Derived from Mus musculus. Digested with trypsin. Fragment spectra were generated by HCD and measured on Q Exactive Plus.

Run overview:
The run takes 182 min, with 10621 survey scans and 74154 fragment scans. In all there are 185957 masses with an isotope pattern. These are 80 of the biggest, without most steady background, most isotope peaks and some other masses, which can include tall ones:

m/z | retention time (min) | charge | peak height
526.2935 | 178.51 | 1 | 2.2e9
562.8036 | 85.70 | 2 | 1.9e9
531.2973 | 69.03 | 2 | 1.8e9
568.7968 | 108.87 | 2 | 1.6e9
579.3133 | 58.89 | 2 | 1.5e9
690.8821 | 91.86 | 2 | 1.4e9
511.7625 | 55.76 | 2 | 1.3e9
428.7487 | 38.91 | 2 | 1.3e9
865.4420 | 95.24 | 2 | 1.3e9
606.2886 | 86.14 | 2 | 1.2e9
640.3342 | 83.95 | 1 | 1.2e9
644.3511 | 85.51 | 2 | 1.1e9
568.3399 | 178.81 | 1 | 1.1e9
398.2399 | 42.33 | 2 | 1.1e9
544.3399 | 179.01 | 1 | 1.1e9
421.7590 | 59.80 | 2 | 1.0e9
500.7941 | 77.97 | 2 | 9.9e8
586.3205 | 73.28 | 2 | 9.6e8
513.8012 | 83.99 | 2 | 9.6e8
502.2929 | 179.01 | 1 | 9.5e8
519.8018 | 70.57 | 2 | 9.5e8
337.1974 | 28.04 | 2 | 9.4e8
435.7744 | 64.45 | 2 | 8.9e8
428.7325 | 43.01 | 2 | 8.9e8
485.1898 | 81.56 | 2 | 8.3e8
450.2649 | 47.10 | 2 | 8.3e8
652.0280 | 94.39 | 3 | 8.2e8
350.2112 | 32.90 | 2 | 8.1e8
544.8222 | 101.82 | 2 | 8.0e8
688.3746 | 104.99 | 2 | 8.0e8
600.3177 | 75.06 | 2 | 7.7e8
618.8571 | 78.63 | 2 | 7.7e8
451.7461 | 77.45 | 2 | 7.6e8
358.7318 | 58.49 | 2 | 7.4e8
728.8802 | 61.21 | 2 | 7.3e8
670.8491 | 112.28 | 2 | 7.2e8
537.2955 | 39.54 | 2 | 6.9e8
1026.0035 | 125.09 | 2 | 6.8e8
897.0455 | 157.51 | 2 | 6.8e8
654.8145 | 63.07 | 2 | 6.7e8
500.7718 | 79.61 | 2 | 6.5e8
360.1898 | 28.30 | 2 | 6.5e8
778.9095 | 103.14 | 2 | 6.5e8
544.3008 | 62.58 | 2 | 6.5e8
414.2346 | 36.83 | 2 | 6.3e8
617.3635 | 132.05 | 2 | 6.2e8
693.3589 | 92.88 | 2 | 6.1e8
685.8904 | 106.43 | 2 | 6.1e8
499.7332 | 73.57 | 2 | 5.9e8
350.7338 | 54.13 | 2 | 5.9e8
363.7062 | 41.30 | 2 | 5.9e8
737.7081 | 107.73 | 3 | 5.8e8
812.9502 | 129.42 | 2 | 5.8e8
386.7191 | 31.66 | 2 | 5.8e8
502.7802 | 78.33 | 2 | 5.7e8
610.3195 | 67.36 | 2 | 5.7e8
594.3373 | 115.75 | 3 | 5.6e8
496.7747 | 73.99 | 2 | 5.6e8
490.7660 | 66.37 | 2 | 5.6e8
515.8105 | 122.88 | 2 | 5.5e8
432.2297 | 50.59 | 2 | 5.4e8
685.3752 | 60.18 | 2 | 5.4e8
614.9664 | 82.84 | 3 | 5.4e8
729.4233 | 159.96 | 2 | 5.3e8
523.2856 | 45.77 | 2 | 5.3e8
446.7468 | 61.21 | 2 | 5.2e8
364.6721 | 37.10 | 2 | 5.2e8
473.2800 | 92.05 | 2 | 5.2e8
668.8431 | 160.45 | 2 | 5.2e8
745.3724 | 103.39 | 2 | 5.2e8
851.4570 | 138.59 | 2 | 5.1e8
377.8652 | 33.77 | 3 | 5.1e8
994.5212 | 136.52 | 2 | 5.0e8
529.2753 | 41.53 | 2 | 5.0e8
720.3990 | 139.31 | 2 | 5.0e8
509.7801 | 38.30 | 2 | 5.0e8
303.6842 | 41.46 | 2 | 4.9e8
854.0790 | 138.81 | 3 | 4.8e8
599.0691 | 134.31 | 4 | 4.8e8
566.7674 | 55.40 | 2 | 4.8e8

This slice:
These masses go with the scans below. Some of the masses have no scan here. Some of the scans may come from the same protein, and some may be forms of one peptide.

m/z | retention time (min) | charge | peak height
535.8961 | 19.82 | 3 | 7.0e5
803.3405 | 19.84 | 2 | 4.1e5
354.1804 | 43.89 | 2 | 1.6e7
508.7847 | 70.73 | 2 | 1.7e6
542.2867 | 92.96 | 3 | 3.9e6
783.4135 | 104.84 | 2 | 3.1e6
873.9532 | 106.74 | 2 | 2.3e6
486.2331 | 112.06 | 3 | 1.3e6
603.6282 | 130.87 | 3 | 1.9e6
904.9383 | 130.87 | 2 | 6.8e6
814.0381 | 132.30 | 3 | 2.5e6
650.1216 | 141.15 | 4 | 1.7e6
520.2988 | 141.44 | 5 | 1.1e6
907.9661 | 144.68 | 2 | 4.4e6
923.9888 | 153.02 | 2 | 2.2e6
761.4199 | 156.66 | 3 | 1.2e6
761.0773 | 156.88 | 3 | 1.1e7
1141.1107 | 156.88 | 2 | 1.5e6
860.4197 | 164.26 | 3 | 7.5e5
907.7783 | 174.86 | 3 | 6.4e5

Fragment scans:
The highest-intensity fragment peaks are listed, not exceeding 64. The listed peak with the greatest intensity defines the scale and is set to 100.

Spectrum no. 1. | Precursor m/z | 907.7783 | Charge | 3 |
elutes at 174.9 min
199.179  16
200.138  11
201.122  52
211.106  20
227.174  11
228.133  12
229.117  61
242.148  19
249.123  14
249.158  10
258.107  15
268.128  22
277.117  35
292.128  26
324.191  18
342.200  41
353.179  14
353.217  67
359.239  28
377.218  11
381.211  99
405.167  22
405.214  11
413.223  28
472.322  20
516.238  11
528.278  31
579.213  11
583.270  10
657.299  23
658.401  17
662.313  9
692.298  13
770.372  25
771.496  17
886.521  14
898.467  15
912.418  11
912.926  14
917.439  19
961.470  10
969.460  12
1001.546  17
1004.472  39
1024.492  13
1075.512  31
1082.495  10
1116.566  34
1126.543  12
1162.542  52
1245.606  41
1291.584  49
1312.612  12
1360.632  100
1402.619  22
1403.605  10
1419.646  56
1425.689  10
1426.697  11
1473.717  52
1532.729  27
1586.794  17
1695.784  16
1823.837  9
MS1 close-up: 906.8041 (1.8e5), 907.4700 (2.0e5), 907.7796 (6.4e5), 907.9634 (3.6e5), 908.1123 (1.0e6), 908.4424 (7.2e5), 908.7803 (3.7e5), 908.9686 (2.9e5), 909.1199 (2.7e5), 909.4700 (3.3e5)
Match: IN[-17.0265]GIFEQLGAYIQESASFLEDTHR [more likely than not]
From: Mitofusin-2 (Mfn2, Q80U63), if the peptide is right
Ion assignments:
m/z 381.211: b4
m/z 353.217: a4
m/z 1419.646: y12
m/z 1162.542: y10
m/z 1291.584: y11
m/z 1004.472: y8
m/z 1075.512: y9
m/z 528.278: b5
m/z 413.223: y3
m/z 1532.729: y13
m/z 292.128: int(GAY)
m/z 770.372: y6
m/z 657.299: y5
m/z 1402.619: y12-NH3
m/z 268.128: b3
m/z 211.106: b2
m/z 917.439: y7
m/z 242.148: int(LGA)
m/z 1695.784: y14
m/z 898.467: b8
m/z 912.926: y16^2+ iso1
m/z 1024.492: y18-NH3^2+
m/z 912.418: y16^2+
m/z 1823.837: y16

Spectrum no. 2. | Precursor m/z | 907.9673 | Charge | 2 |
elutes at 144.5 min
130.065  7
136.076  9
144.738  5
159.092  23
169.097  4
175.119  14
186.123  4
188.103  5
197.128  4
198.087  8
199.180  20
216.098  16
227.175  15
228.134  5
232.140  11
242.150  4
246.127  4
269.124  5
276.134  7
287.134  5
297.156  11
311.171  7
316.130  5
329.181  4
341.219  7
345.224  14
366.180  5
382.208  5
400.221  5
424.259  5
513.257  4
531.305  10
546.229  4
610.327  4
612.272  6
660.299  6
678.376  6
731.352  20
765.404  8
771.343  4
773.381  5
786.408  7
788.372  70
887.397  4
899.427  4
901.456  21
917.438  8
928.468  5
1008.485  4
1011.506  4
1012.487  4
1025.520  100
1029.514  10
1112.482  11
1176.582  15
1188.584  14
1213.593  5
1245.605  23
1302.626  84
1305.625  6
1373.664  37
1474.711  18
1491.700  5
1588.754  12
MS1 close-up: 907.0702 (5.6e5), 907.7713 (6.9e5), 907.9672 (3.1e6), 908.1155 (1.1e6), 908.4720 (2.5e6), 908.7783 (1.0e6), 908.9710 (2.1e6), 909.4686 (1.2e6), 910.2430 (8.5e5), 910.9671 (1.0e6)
Match: LLNTAGGYPYSFWIGR [almost certain]
From: Contactin-associated protein 1 (Cntnap1, O54991)
Ion assignments:
m/z 1025.520: y8
m/z 1302.626: y11
m/z 1373.664: y12
m/z 159.092: W immonium
m/z 1245.605: y10
m/z 199.180: a2
m/z 1474.711: y13
m/z 216.098: int(NT)
m/z 227.175: b2
m/z 175.119: y1
m/z 345.224: y3
m/z 1188.584: y9
m/z 1588.754: y14
m/z 232.140: y2
m/z 531.305: y4
m/z 136.076: Y immonium
m/z 765.404: y6
m/z 198.087: int(NT-H2O)
m/z 341.219: b3
m/z 311.171: int(LNT-H2O)
m/z 678.376: y5
m/z 269.124: int(NTA-H2O)
m/z 400.221: int(LNTA)
m/z 928.468: y7
m/z 228.134: int(LN)
m/z 287.134: int(NTA)
m/z 773.381: b8-NH3
m/z 424.259: b4-H2O
m/z 188.103: int(NT-CO)
m/z 329.181: int(LNT)
m/z 1008.485: y8-NH3

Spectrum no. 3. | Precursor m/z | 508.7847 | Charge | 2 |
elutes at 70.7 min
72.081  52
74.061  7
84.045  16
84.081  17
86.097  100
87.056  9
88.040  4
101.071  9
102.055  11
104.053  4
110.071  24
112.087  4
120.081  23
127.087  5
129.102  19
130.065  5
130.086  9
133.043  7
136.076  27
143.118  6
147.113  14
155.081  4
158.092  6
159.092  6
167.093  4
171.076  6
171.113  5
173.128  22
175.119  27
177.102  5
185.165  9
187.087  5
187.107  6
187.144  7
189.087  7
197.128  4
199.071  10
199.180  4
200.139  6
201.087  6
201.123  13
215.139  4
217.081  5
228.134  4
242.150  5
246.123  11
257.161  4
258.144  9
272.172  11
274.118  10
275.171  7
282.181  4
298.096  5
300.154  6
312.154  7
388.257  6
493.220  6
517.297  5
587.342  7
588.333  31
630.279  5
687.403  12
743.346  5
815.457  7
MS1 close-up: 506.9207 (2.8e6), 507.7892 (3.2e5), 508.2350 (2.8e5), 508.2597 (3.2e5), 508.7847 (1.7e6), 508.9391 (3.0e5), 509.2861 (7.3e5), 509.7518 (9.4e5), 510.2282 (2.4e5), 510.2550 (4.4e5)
Match: ESLVAEIQK [almost certain]
From: Histidine--tRNA ligase, mitochondrial (Hars2, Q99KK9)
Ion assignments:
m/z 86.097: L/I immonium
m/z 72.081: V immonium
m/z 588.333: y5
m/z 129.102: y1-H2O
m/z 84.081: K-NH3 immonium
m/z 84.045: E-H2O immonium
m/z 147.113: y1
m/z 687.403: y6
m/z 102.055: a1
m/z 199.071: b2-H2O
m/z 130.086: y1-NH3
m/z 101.071: Q immonium
m/z 258.144: y2-NH3
m/z 275.171: y2
m/z 189.087: a2
m/z 312.154: b3-H2O
m/z 388.257: y3
m/z 300.154: int(VAE)
m/z 517.297: y4
m/z 217.081: b2
m/z 257.161: y2-H2O

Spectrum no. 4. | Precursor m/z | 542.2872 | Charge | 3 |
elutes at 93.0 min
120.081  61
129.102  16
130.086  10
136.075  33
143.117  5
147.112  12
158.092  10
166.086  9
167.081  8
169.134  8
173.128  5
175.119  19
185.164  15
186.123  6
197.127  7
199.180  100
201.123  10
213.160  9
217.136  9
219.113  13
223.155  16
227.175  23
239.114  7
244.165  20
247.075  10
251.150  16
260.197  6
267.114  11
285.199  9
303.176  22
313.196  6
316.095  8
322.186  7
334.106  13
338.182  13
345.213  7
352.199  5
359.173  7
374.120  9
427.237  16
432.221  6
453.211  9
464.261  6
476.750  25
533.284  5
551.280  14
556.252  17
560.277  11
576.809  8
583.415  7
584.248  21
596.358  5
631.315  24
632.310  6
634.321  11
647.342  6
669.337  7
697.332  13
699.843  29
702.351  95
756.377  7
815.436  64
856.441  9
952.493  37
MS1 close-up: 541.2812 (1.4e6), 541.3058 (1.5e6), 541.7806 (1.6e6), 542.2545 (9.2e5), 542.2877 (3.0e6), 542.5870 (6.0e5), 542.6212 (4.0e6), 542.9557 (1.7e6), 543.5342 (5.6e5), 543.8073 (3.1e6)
Match: LIMDSLHIAAQEQR [almost certain]
From: Mitofusin-2 (Mfn2, Q80U63)
Ion assignments:
m/z 199.180: a2
m/z 702.351: y6
m/z 815.436: y7
m/z 952.493: y8
m/z 699.843: y12^2+
m/z 476.750: y8^2+
m/z 631.315: y5
m/z 227.175: b2
m/z 303.176: y2
m/z 175.119: y1
m/z 251.150: int(LH)
m/z 223.155: int(LH-CO)
m/z 334.106: int(MDS)
m/z 338.182: int(SLH)
m/z 634.321: y11^2+
m/z 560.277: b5
m/z 158.092: y1-NH3
m/z 247.075: int(MD)
m/z 201.123: int(SL)
m/z 453.211: int(DSLH)
m/z 576.809: y10^2+
m/z 316.095: int(MDS-H2O)
m/z 322.186: int(HIA)
m/z 756.377: y13^2+
m/z 432.221: y3
m/z 173.128: int(SL-CO)

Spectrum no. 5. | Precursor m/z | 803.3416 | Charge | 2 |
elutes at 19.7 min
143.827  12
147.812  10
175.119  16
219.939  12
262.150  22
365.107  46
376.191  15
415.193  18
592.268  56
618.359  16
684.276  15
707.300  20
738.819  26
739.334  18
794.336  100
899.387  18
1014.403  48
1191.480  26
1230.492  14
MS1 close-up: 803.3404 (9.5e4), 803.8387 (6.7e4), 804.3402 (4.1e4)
Match: EERPSQGDDSENSR [almost certain]
From: Afadin (Afdn, Q9QZQ1)
Ion assignments:
m/z 794.336: precursor-H2O^2+
m/z 592.268: y5
m/z 1014.403: b9
m/z 738.819: y13^2+
m/z 1191.480: y11
m/z 262.150: y2
m/z 707.300: y6
m/z 415.193: b3
m/z 899.387: b8
m/z 175.119: y1
m/z 376.191: y3
m/z 1230.492: b11

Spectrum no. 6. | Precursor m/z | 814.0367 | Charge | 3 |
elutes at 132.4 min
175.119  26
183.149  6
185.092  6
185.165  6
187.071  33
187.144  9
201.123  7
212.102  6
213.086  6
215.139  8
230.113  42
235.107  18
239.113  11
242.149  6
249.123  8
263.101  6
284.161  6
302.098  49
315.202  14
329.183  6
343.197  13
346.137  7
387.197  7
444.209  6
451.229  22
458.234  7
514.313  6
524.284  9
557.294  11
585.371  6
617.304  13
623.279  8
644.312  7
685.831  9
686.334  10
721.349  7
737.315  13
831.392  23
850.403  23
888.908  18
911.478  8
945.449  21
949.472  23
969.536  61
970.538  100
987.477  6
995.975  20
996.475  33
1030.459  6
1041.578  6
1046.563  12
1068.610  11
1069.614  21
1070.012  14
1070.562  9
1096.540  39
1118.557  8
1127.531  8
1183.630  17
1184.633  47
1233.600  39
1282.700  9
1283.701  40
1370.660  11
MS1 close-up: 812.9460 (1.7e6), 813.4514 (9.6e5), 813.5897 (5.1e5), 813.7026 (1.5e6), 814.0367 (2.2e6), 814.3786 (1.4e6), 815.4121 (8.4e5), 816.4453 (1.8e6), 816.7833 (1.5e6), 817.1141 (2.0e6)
Match: DAN[+0.9840]FTLDGYAHHFVLNGDFER at M+1 [highly likely]
From: Contactin-associated protein 1 (Cntnap1, O54991)
Ion assignments:
m/z 302.098: b3
m/z 1233.600: y10
m/z 1096.540: y9
m/z 996.475: y17^2+ iso1
m/z 187.071: b2
m/z 175.119: y1
m/z 831.392: y14^2+
m/z 850.403: y7
m/z 949.472: y8
m/z 451.229: y3
m/z 945.449: y16^2+
m/z 995.975: y17^2+
m/z 888.908: y15^2+
m/z 617.304: y10^2+
m/z 737.315: y6
m/z 1370.660: y11
m/z 686.334: y11^2+ iso1
m/z 685.831: y11^2+
m/z 623.279: y5
m/z 721.349: y12^2+

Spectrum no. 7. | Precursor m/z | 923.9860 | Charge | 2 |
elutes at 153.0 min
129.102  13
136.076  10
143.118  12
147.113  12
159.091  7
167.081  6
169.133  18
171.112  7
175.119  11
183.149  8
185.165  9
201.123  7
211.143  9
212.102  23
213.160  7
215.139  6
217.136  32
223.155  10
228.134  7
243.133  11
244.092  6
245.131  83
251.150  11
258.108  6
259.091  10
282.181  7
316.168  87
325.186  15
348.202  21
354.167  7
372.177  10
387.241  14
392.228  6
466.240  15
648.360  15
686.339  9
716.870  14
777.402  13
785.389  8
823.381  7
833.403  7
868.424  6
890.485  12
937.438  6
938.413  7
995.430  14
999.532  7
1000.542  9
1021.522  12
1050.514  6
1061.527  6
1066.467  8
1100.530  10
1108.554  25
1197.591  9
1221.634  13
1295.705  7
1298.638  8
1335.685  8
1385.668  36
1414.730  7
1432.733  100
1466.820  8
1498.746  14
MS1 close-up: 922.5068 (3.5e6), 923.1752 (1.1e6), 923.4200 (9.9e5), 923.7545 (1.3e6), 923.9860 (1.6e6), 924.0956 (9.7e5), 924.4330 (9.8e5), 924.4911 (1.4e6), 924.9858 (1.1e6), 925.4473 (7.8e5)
Match: LMAVPNLSMLETVDSVK [almost certain]
From: Pyridoxal phosphate homeostasis protein (Plpbp, Q9Z2Y8)
Ion assignments:
m/z 1432.733: y13
m/z 316.168: b3
m/z 245.131: b2
m/z 217.136: a2
m/z 1108.554: y10
m/z 212.102: int(PN)
m/z 648.360: y6
m/z 325.186: int(PNL)
m/z 716.870: y13^2+
m/z 1221.634: y11
m/z 129.102: y1-H2O
m/z 777.402: y7
m/z 143.118: int(AV-CO)
m/z 1021.522: y9
m/z 147.113: y1
m/z 890.485: y8
m/z 243.133: int(LE)
m/z 1335.685: y12
m/z 201.123: int(LS)
m/z 228.134: int(NL)
m/z 171.112: int(AV)
m/z 1414.730: y13-H2O
m/z 215.139: int(LE-CO)

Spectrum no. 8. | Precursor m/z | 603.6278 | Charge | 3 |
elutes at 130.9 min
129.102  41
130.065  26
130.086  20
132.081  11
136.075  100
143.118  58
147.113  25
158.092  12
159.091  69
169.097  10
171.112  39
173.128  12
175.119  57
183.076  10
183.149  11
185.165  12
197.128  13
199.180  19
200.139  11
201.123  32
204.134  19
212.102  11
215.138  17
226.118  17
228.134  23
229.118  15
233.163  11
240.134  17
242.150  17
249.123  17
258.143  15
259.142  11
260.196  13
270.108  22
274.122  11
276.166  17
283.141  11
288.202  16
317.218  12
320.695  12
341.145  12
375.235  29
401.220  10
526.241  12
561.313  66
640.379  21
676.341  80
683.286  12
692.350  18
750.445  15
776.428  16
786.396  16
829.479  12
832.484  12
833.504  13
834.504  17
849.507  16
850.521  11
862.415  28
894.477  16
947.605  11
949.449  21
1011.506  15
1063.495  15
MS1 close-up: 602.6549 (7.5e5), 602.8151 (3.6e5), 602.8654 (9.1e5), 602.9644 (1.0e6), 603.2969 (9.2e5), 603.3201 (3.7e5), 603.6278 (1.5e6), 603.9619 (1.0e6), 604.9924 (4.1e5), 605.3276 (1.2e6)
Match: AVATQGAFNSWDWVTR [almost certain]
From: Contactin-associated protein 1 (Cntnap1, O54991)
Ion assignments:
m/z 676.341: y5
m/z 159.091: W immonium
m/z 561.313: y4
m/z 143.118: a2
m/z 175.119: y1
m/z 171.112: b2
m/z 375.235: y3
m/z 862.415: y6
m/z 949.449: y7
m/z 242.150: b3
m/z 276.166: y2
m/z 1063.495: y8
m/z 158.092: y1-NH3
m/z 259.142: y2-NH3

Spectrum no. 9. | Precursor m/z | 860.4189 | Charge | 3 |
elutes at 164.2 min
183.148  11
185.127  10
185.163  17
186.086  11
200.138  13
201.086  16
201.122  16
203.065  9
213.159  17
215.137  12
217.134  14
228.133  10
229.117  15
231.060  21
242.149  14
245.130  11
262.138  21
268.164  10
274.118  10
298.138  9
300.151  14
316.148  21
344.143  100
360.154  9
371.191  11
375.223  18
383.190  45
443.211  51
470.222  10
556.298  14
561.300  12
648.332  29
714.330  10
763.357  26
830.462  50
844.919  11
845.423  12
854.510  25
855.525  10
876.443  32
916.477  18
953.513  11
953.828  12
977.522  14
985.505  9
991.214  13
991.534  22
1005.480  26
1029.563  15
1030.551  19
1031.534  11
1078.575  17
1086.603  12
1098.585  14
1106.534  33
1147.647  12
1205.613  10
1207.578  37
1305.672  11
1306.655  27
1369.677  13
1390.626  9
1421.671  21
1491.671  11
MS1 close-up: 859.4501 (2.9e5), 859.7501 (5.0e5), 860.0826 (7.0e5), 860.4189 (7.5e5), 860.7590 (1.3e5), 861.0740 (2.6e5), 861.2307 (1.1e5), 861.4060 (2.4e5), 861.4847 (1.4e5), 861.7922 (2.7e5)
Match: DDLVLMDSPGIDVTTELDSWIDK at M+2 [almost certain]
From: Mitofusin-2 (Mfn2, Q80U63)
Ion assignments:
m/z 344.143: b3
m/z 443.211: b4
m/z 383.190: int(PGID)
m/z 1207.578: y10
m/z 1106.534: y9
m/z 876.443: y7
m/z 648.332: y5
m/z 1306.655: y11
m/z 763.357: y6
m/z 1005.480: y8
m/z 1421.671: y12
m/z 262.138: y2
m/z 231.060: b2
m/z 316.148: a3
m/z 375.223: y3
m/z 185.163: int(LV-CO)
m/z 213.159: int(LV)
m/z 201.122: int(VT)
m/z 229.117: int(DL)
m/z 556.298: b5
m/z 217.134: int(LM-CO)
m/z 845.423: y15^2+ iso1
m/z 561.300: y4
m/z 245.130: int(LM)
m/z 844.919: y15^2+
m/z 268.164: int(PGI)
m/z 274.118: int(SW)
m/z 360.154: int(LMD)
m/z 203.065: a2

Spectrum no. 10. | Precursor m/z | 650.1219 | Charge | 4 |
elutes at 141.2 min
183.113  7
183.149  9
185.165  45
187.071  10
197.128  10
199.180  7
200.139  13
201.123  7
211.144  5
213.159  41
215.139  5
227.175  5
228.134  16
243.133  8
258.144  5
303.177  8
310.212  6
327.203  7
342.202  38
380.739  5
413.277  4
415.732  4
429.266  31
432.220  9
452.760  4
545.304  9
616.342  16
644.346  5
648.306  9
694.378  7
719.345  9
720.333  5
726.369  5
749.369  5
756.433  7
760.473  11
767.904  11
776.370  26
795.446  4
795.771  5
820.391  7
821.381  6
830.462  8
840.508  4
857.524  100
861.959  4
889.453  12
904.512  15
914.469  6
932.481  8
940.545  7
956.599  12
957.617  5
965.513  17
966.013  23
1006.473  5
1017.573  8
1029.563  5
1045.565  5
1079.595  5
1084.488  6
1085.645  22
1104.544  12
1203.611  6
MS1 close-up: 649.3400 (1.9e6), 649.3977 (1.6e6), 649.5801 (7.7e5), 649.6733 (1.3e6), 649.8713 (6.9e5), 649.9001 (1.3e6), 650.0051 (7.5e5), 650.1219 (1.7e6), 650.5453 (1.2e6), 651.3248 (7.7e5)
Match: VLNIVKPNVGHFRELYESILQK at M+1 [about even]
From: Phosphatidate cytidylyltransferase, mitochondrial (Tamm41, Q3TUH1), if the peptide is right
Ion assignments:
m/z 185.165: a2
m/z 213.159: b2
m/z 966.013: y16^2+ iso1
m/z 965.513: y16^2+
m/z 327.203: b3
m/z 940.545: b16^2+
m/z 1029.563: y17^2+
m/z 258.144: y2-NH3
m/z 795.446: y20^3+

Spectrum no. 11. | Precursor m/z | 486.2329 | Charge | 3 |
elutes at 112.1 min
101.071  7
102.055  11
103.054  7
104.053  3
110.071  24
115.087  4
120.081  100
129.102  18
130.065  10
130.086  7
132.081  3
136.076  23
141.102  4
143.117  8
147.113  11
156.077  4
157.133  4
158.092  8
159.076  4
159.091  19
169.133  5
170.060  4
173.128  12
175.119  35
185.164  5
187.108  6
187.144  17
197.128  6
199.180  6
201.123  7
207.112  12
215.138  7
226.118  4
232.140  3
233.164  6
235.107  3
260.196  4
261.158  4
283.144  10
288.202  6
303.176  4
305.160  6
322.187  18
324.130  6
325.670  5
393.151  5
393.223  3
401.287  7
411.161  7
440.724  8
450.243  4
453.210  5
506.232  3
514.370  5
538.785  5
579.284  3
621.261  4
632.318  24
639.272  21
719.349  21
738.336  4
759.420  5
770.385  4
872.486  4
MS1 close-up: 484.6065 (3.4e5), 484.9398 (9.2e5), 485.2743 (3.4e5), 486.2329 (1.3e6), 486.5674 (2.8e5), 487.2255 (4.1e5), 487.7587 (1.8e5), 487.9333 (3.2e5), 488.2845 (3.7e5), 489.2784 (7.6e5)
Match: AN[+0.9840]HSLDVSFYFR [highly likely]
From: Contactin-associated protein 1 (Cntnap1, O54991)
Ion assignments:
m/z 120.081: F immonium
m/z 175.119: y1
m/z 110.071: H immonium
m/z 632.318: y4
m/z 136.076: Y immonium
m/z 719.349: y5
m/z 639.272: b6
m/z 322.187: y2
m/z 173.128: int(SL-CO)
m/z 207.112: int(SF-CO)
m/z 158.092: y1-NH3
m/z 201.123: int(SL)
m/z 411.161: b4
m/z 305.160: y2-NH3
m/z 324.130: b3
m/z 187.108: int(VS)
m/z 453.210: int(N[+0.9840]HSL)
m/z 393.151: b4-H2O
m/z 621.261: b6-H2O
m/z 738.336: b7
m/z 159.076: a2
m/z 235.107: int(SF)
m/z 506.232: b5-H2O

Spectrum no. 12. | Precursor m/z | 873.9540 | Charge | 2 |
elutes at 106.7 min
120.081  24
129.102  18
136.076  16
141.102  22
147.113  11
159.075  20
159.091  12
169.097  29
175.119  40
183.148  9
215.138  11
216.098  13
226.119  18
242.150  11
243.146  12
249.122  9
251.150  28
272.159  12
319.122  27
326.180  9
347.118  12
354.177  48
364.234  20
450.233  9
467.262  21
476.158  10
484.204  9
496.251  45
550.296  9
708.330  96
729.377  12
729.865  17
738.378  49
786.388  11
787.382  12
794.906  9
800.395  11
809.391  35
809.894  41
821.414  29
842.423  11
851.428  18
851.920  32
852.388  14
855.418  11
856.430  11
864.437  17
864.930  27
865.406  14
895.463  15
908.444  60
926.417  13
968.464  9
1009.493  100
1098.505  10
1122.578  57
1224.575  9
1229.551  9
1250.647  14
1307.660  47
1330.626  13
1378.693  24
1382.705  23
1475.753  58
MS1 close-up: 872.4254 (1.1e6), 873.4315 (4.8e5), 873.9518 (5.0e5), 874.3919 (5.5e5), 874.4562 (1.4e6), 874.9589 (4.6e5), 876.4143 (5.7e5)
Match: SALPAGQLTSLPDYASR [almost certain]
From: Heat shock protein 75 kDa, mitochondrial (Trap1, Q9CQN1)
Ion assignments:
m/z 1009.493: y9
m/z 708.330: y6
m/z 908.444: y8
m/z 1475.753: y14
m/z 1122.578: y10
m/z 738.378: y14^2+
m/z 354.177: int(PAGQ)
m/z 1307.660: y12
m/z 496.251: y4
m/z 175.119: y1
m/z 821.414: y7
m/z 169.097: int(PA)
m/z 1378.693: y13
m/z 141.102: int(PA-CO)
m/z 467.262: int(PAGQL)
m/z 159.075: b2
m/z 226.119: int(PAG)
m/z 729.865: y14-NH3^2+
m/z 136.076: Y immonium
m/z 1250.647: y11
m/z 272.159: b3
m/z 729.377: y14-H2O^2+
m/z 215.138: int(LT)
m/z 242.150: int(QL)

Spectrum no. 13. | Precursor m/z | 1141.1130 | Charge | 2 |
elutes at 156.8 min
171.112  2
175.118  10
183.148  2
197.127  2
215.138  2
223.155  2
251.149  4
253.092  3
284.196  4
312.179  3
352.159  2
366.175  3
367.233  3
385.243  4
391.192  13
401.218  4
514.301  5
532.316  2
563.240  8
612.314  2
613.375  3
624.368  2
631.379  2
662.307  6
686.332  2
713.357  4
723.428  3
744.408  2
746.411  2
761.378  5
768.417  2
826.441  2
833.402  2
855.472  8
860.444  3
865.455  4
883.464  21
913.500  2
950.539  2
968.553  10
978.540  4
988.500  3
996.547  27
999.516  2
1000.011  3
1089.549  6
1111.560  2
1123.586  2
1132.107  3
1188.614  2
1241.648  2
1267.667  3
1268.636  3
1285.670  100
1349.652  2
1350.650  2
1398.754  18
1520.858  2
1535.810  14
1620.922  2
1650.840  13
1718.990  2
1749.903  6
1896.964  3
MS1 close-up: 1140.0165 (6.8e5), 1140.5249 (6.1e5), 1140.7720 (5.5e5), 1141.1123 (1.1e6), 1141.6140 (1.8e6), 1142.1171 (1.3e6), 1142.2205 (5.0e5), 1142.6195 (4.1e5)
Match: GLLTFVDHLPVTQVVVGDTN[+0.9840]R [almost certain]
From: Contactin-associated protein 1 (Cntnap1, O54991)
Ion assignments:
m/z 1285.670: y12
m/z 996.547: b9
m/z 883.464: b8
m/z 1398.754: y13
m/z 1535.810: y14
m/z 391.192: y3
m/z 1650.840: y15
m/z 175.118: y1
m/z 968.553: a9
m/z 855.472: a8
m/z 563.240: y5
m/z 1089.549: y10
m/z 1749.903: y16
m/z 662.307: y6
m/z 514.301: b5-H2O
m/z 761.378: y7
m/z 978.540: b9-H2O
m/z 385.243: b4
m/z 284.196: b3
m/z 251.149: int(HL)
m/z 865.455: b8-H2O
m/z 367.233: b4-H2O
m/z 860.444: y8
m/z 366.175: int(DHL)
m/z 1132.107: precursor-H2O^2+
m/z 253.092: int(DH)
m/z 1267.667: y12-H2O
m/z 1000.011: y18^2+ iso1
m/z 1896.964: y17
m/z 1268.636: y12-NH3
m/z 613.375: b6-H2O
m/z 988.500: y9
m/z 352.159: int(VDH)
m/z 746.411: b7
m/z 171.112: b2
m/z 215.138: int(LT)
m/z 197.127: int(PV)
m/z 223.155: int(HL-CO)
m/z 624.368: int(PVTQVV)
m/z 1188.614: y11
m/z 1718.990: b16
m/z 532.316: b5
m/z 631.379: b6
m/z 768.417: y14^2+
m/z 999.516: y18^2+

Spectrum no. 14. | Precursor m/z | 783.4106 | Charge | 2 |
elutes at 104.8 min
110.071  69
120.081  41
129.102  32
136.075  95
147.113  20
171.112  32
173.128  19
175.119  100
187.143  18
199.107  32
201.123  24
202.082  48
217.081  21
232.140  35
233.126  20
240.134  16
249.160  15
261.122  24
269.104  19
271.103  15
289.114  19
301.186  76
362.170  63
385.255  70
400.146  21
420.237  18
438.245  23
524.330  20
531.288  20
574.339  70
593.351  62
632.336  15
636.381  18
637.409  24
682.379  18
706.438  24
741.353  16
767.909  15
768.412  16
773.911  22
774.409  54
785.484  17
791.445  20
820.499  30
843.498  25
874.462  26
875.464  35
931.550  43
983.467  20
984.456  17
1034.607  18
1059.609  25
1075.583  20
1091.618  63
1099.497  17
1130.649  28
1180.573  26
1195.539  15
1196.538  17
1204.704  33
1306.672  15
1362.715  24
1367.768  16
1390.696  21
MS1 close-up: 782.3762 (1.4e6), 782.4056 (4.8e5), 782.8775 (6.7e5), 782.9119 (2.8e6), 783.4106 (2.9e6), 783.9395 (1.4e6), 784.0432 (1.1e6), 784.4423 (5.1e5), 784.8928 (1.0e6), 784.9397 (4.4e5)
Match: SNSEAQFFLRPLR at M+1 [more likely than not]
From: Contactin-associated protein 1 (Cntnap1, O54991), if the peptide is right
Ion assignments:
m/z 175.119: y1
m/z 385.255: y3
m/z 574.339: y9^2+
m/z 774.409: precursor-H2O^2+ iso1
m/z 202.082: b2
m/z 931.550: y7-NH3
m/z 120.081: F immonium
m/z 1130.649: y9-NH3
m/z 1180.573: b10
m/z 1059.609: y8-NH3
m/z 261.122: a3
m/z 637.409: y5-NH3
m/z 773.911: precursor-H2O^2+
m/z 400.146: b4-H2O
m/z 524.330: y4-NH3
m/z 289.114: b3
m/z 682.379: y11^2+
m/z 271.103: b3-H2O

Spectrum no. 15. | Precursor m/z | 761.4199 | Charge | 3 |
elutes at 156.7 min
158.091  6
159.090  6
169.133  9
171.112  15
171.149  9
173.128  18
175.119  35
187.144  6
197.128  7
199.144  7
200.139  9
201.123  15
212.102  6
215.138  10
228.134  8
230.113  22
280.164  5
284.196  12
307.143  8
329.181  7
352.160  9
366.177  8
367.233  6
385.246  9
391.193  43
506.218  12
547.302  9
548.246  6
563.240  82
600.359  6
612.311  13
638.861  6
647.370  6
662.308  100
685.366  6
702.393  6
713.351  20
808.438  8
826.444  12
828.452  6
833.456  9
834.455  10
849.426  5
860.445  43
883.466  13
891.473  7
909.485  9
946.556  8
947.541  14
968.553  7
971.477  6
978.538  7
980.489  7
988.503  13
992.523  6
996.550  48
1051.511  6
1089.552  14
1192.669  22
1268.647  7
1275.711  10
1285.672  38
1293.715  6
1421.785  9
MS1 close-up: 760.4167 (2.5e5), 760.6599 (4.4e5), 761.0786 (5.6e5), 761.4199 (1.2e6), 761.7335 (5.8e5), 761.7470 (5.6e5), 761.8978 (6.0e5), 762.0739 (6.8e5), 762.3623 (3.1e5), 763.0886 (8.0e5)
Match: GLLTFVDHLPVTQVVVGDTN[+0.9840]R at M+1 [highly likely]
From: Contactin-associated protein 1 (Cntnap1, O54991)
Ion assignments:
m/z 662.308: y6
m/z 563.240: y5
m/z 996.550: b9
m/z 860.445: y8
m/z 391.193: y3
m/z 1285.672: y12
m/z 175.119: y1
m/z 230.113: int(TQ)
m/z 1192.669: b11
m/z 173.128: int(VT-CO)
m/z 201.123: int(VT)
m/z 171.112: b2
m/z 1089.552: y10
m/z 883.466: b8
m/z 988.503: y9
m/z 284.196: b3
m/z 506.218: y4
m/z 215.138: int(LT)
m/z 1275.711: b12-H2O
m/z 1421.785: b13
m/z 171.149: int(VV-CO)
m/z 200.139: int(QV-CO)
m/z 169.133: int(PV-CO)
m/z 385.246: b4
m/z 547.302: b10^2+
m/z 352.160: int(VDH)
m/z 228.134: int(QV)
m/z 366.177: int(DHL)
m/z 197.128: int(PV)
m/z 968.553: a9
m/z 1268.647: y12-NH3
m/z 199.144: int(VV)
m/z 978.538: b9-H2O
m/z 329.181: int(VTQ)
m/z 971.477: y9-NH3
m/z 212.102: int(TQ-H2O)
m/z 367.233: b4-H2O
m/z 158.091: y1-NH3
m/z 1293.715: b12
m/z 187.144: int(LT-CO)
m/z 702.393: b13-H2O^2+

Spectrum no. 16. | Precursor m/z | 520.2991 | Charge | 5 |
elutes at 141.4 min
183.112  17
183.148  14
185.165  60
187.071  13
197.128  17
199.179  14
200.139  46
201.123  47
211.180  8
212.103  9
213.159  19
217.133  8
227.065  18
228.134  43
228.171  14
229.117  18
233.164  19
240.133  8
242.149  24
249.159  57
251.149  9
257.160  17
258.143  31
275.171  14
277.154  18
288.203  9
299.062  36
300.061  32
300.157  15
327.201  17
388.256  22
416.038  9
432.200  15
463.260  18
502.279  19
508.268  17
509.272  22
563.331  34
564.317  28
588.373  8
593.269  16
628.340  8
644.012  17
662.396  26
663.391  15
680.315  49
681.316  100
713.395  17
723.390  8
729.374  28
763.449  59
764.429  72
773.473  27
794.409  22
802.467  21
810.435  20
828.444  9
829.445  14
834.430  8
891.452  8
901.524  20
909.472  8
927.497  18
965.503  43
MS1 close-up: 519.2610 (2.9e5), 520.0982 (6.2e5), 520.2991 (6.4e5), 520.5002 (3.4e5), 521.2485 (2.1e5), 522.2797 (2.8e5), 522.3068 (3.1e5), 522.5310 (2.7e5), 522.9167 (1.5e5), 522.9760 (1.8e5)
Match: VLNIVKPNVGHFRELYESILQK at M+1 [highly likely]
From: Phosphatidate cytidylyltransferase, mitochondrial (Tamm41, Q3TUH1)
Ion assignments:
m/z 185.165: a2
m/z 965.503: y16^2+
m/z 258.143: y2-NH3
m/z 388.256: y3
m/z 802.467: b14^2+
m/z 810.435: y13^2+
m/z 213.159: b2
m/z 257.160: y2-H2O
m/z 644.012: y16^3+
m/z 713.395: y11^2+
m/z 327.201: b3
m/z 275.171: y2
m/z 588.373: y5

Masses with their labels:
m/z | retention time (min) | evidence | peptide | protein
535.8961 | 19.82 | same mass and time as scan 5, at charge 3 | EERPSQGDDSENSR | Afdn
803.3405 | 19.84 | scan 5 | EERPSQGDDSENSR | Afdn
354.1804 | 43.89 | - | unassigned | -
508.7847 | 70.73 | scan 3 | ESLVAEIQK | Hars2
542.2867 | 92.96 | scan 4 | LIMDSLHIAAQEQR | Mfn2
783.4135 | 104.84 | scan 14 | SNSEAQFFLRPLR at M+1 (uncertain) | Cntnap1, if the peptide is right
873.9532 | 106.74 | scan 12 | SALPAGQLTSLPDYASR | Trap1
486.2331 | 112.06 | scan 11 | AN[+0.9840]HSLDVSFYFR | Cntnap1
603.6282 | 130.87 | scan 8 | AVATQGAFNSWDWVTR | Cntnap1
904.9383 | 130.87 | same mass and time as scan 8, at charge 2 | AVATQGAFNSWDWVTR | Cntnap1
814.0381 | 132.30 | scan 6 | DAN[+0.9840]FTLDGYAHHFVLNGDFER at M+1 | Cntnap1
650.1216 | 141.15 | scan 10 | VLNIVKPNVGHFRELYESILQK at M+1 (uncertain) | Tamm41, if the peptide is right
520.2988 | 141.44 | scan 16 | VLNIVKPNVGHFRELYESILQK at M+1 | Tamm41
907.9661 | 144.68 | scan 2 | LLNTAGGYPYSFWIGR | Cntnap1
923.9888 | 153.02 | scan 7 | LMAVPNLSMLETVDSVK | Plpbp
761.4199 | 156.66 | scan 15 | GLLTFVDHLPVTQVVVGDTN[+0.9840]R at M+1 | Cntnap1
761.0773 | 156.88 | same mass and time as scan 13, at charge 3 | GLLTFVDHLPVTQVVVGDTN[+0.9840]R | Cntnap1
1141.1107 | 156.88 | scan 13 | GLLTFVDHLPVTQVVVGDTN[+0.9840]R | Cntnap1
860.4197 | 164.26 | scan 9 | DDLVLMDSPGIDVTTELDSWIDK at M+2 | Mfn2
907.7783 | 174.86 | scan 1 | IN[-17.0265]GIFEQLGAYIQESASFLEDTHR (uncertain) | Mfn2, if the peptide is right

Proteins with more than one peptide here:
- Scans 2, 6, 8, 11, 13 and 15: 5 peptides of Contactin-associated protein 1 (Cntnap1, O54991). These scans cover residues 85-100, 275-295, 683-698, 745-765 and 804-815 of its 1385 residues. Scan 14 may belong here too.
- Scans 4 and 9: 2 peptides of Mitofusin-2 (Mfn2, Q80U63). These scans cover residues 193-215 and 374-387 of its 757 residues. Scan 1 may belong here too.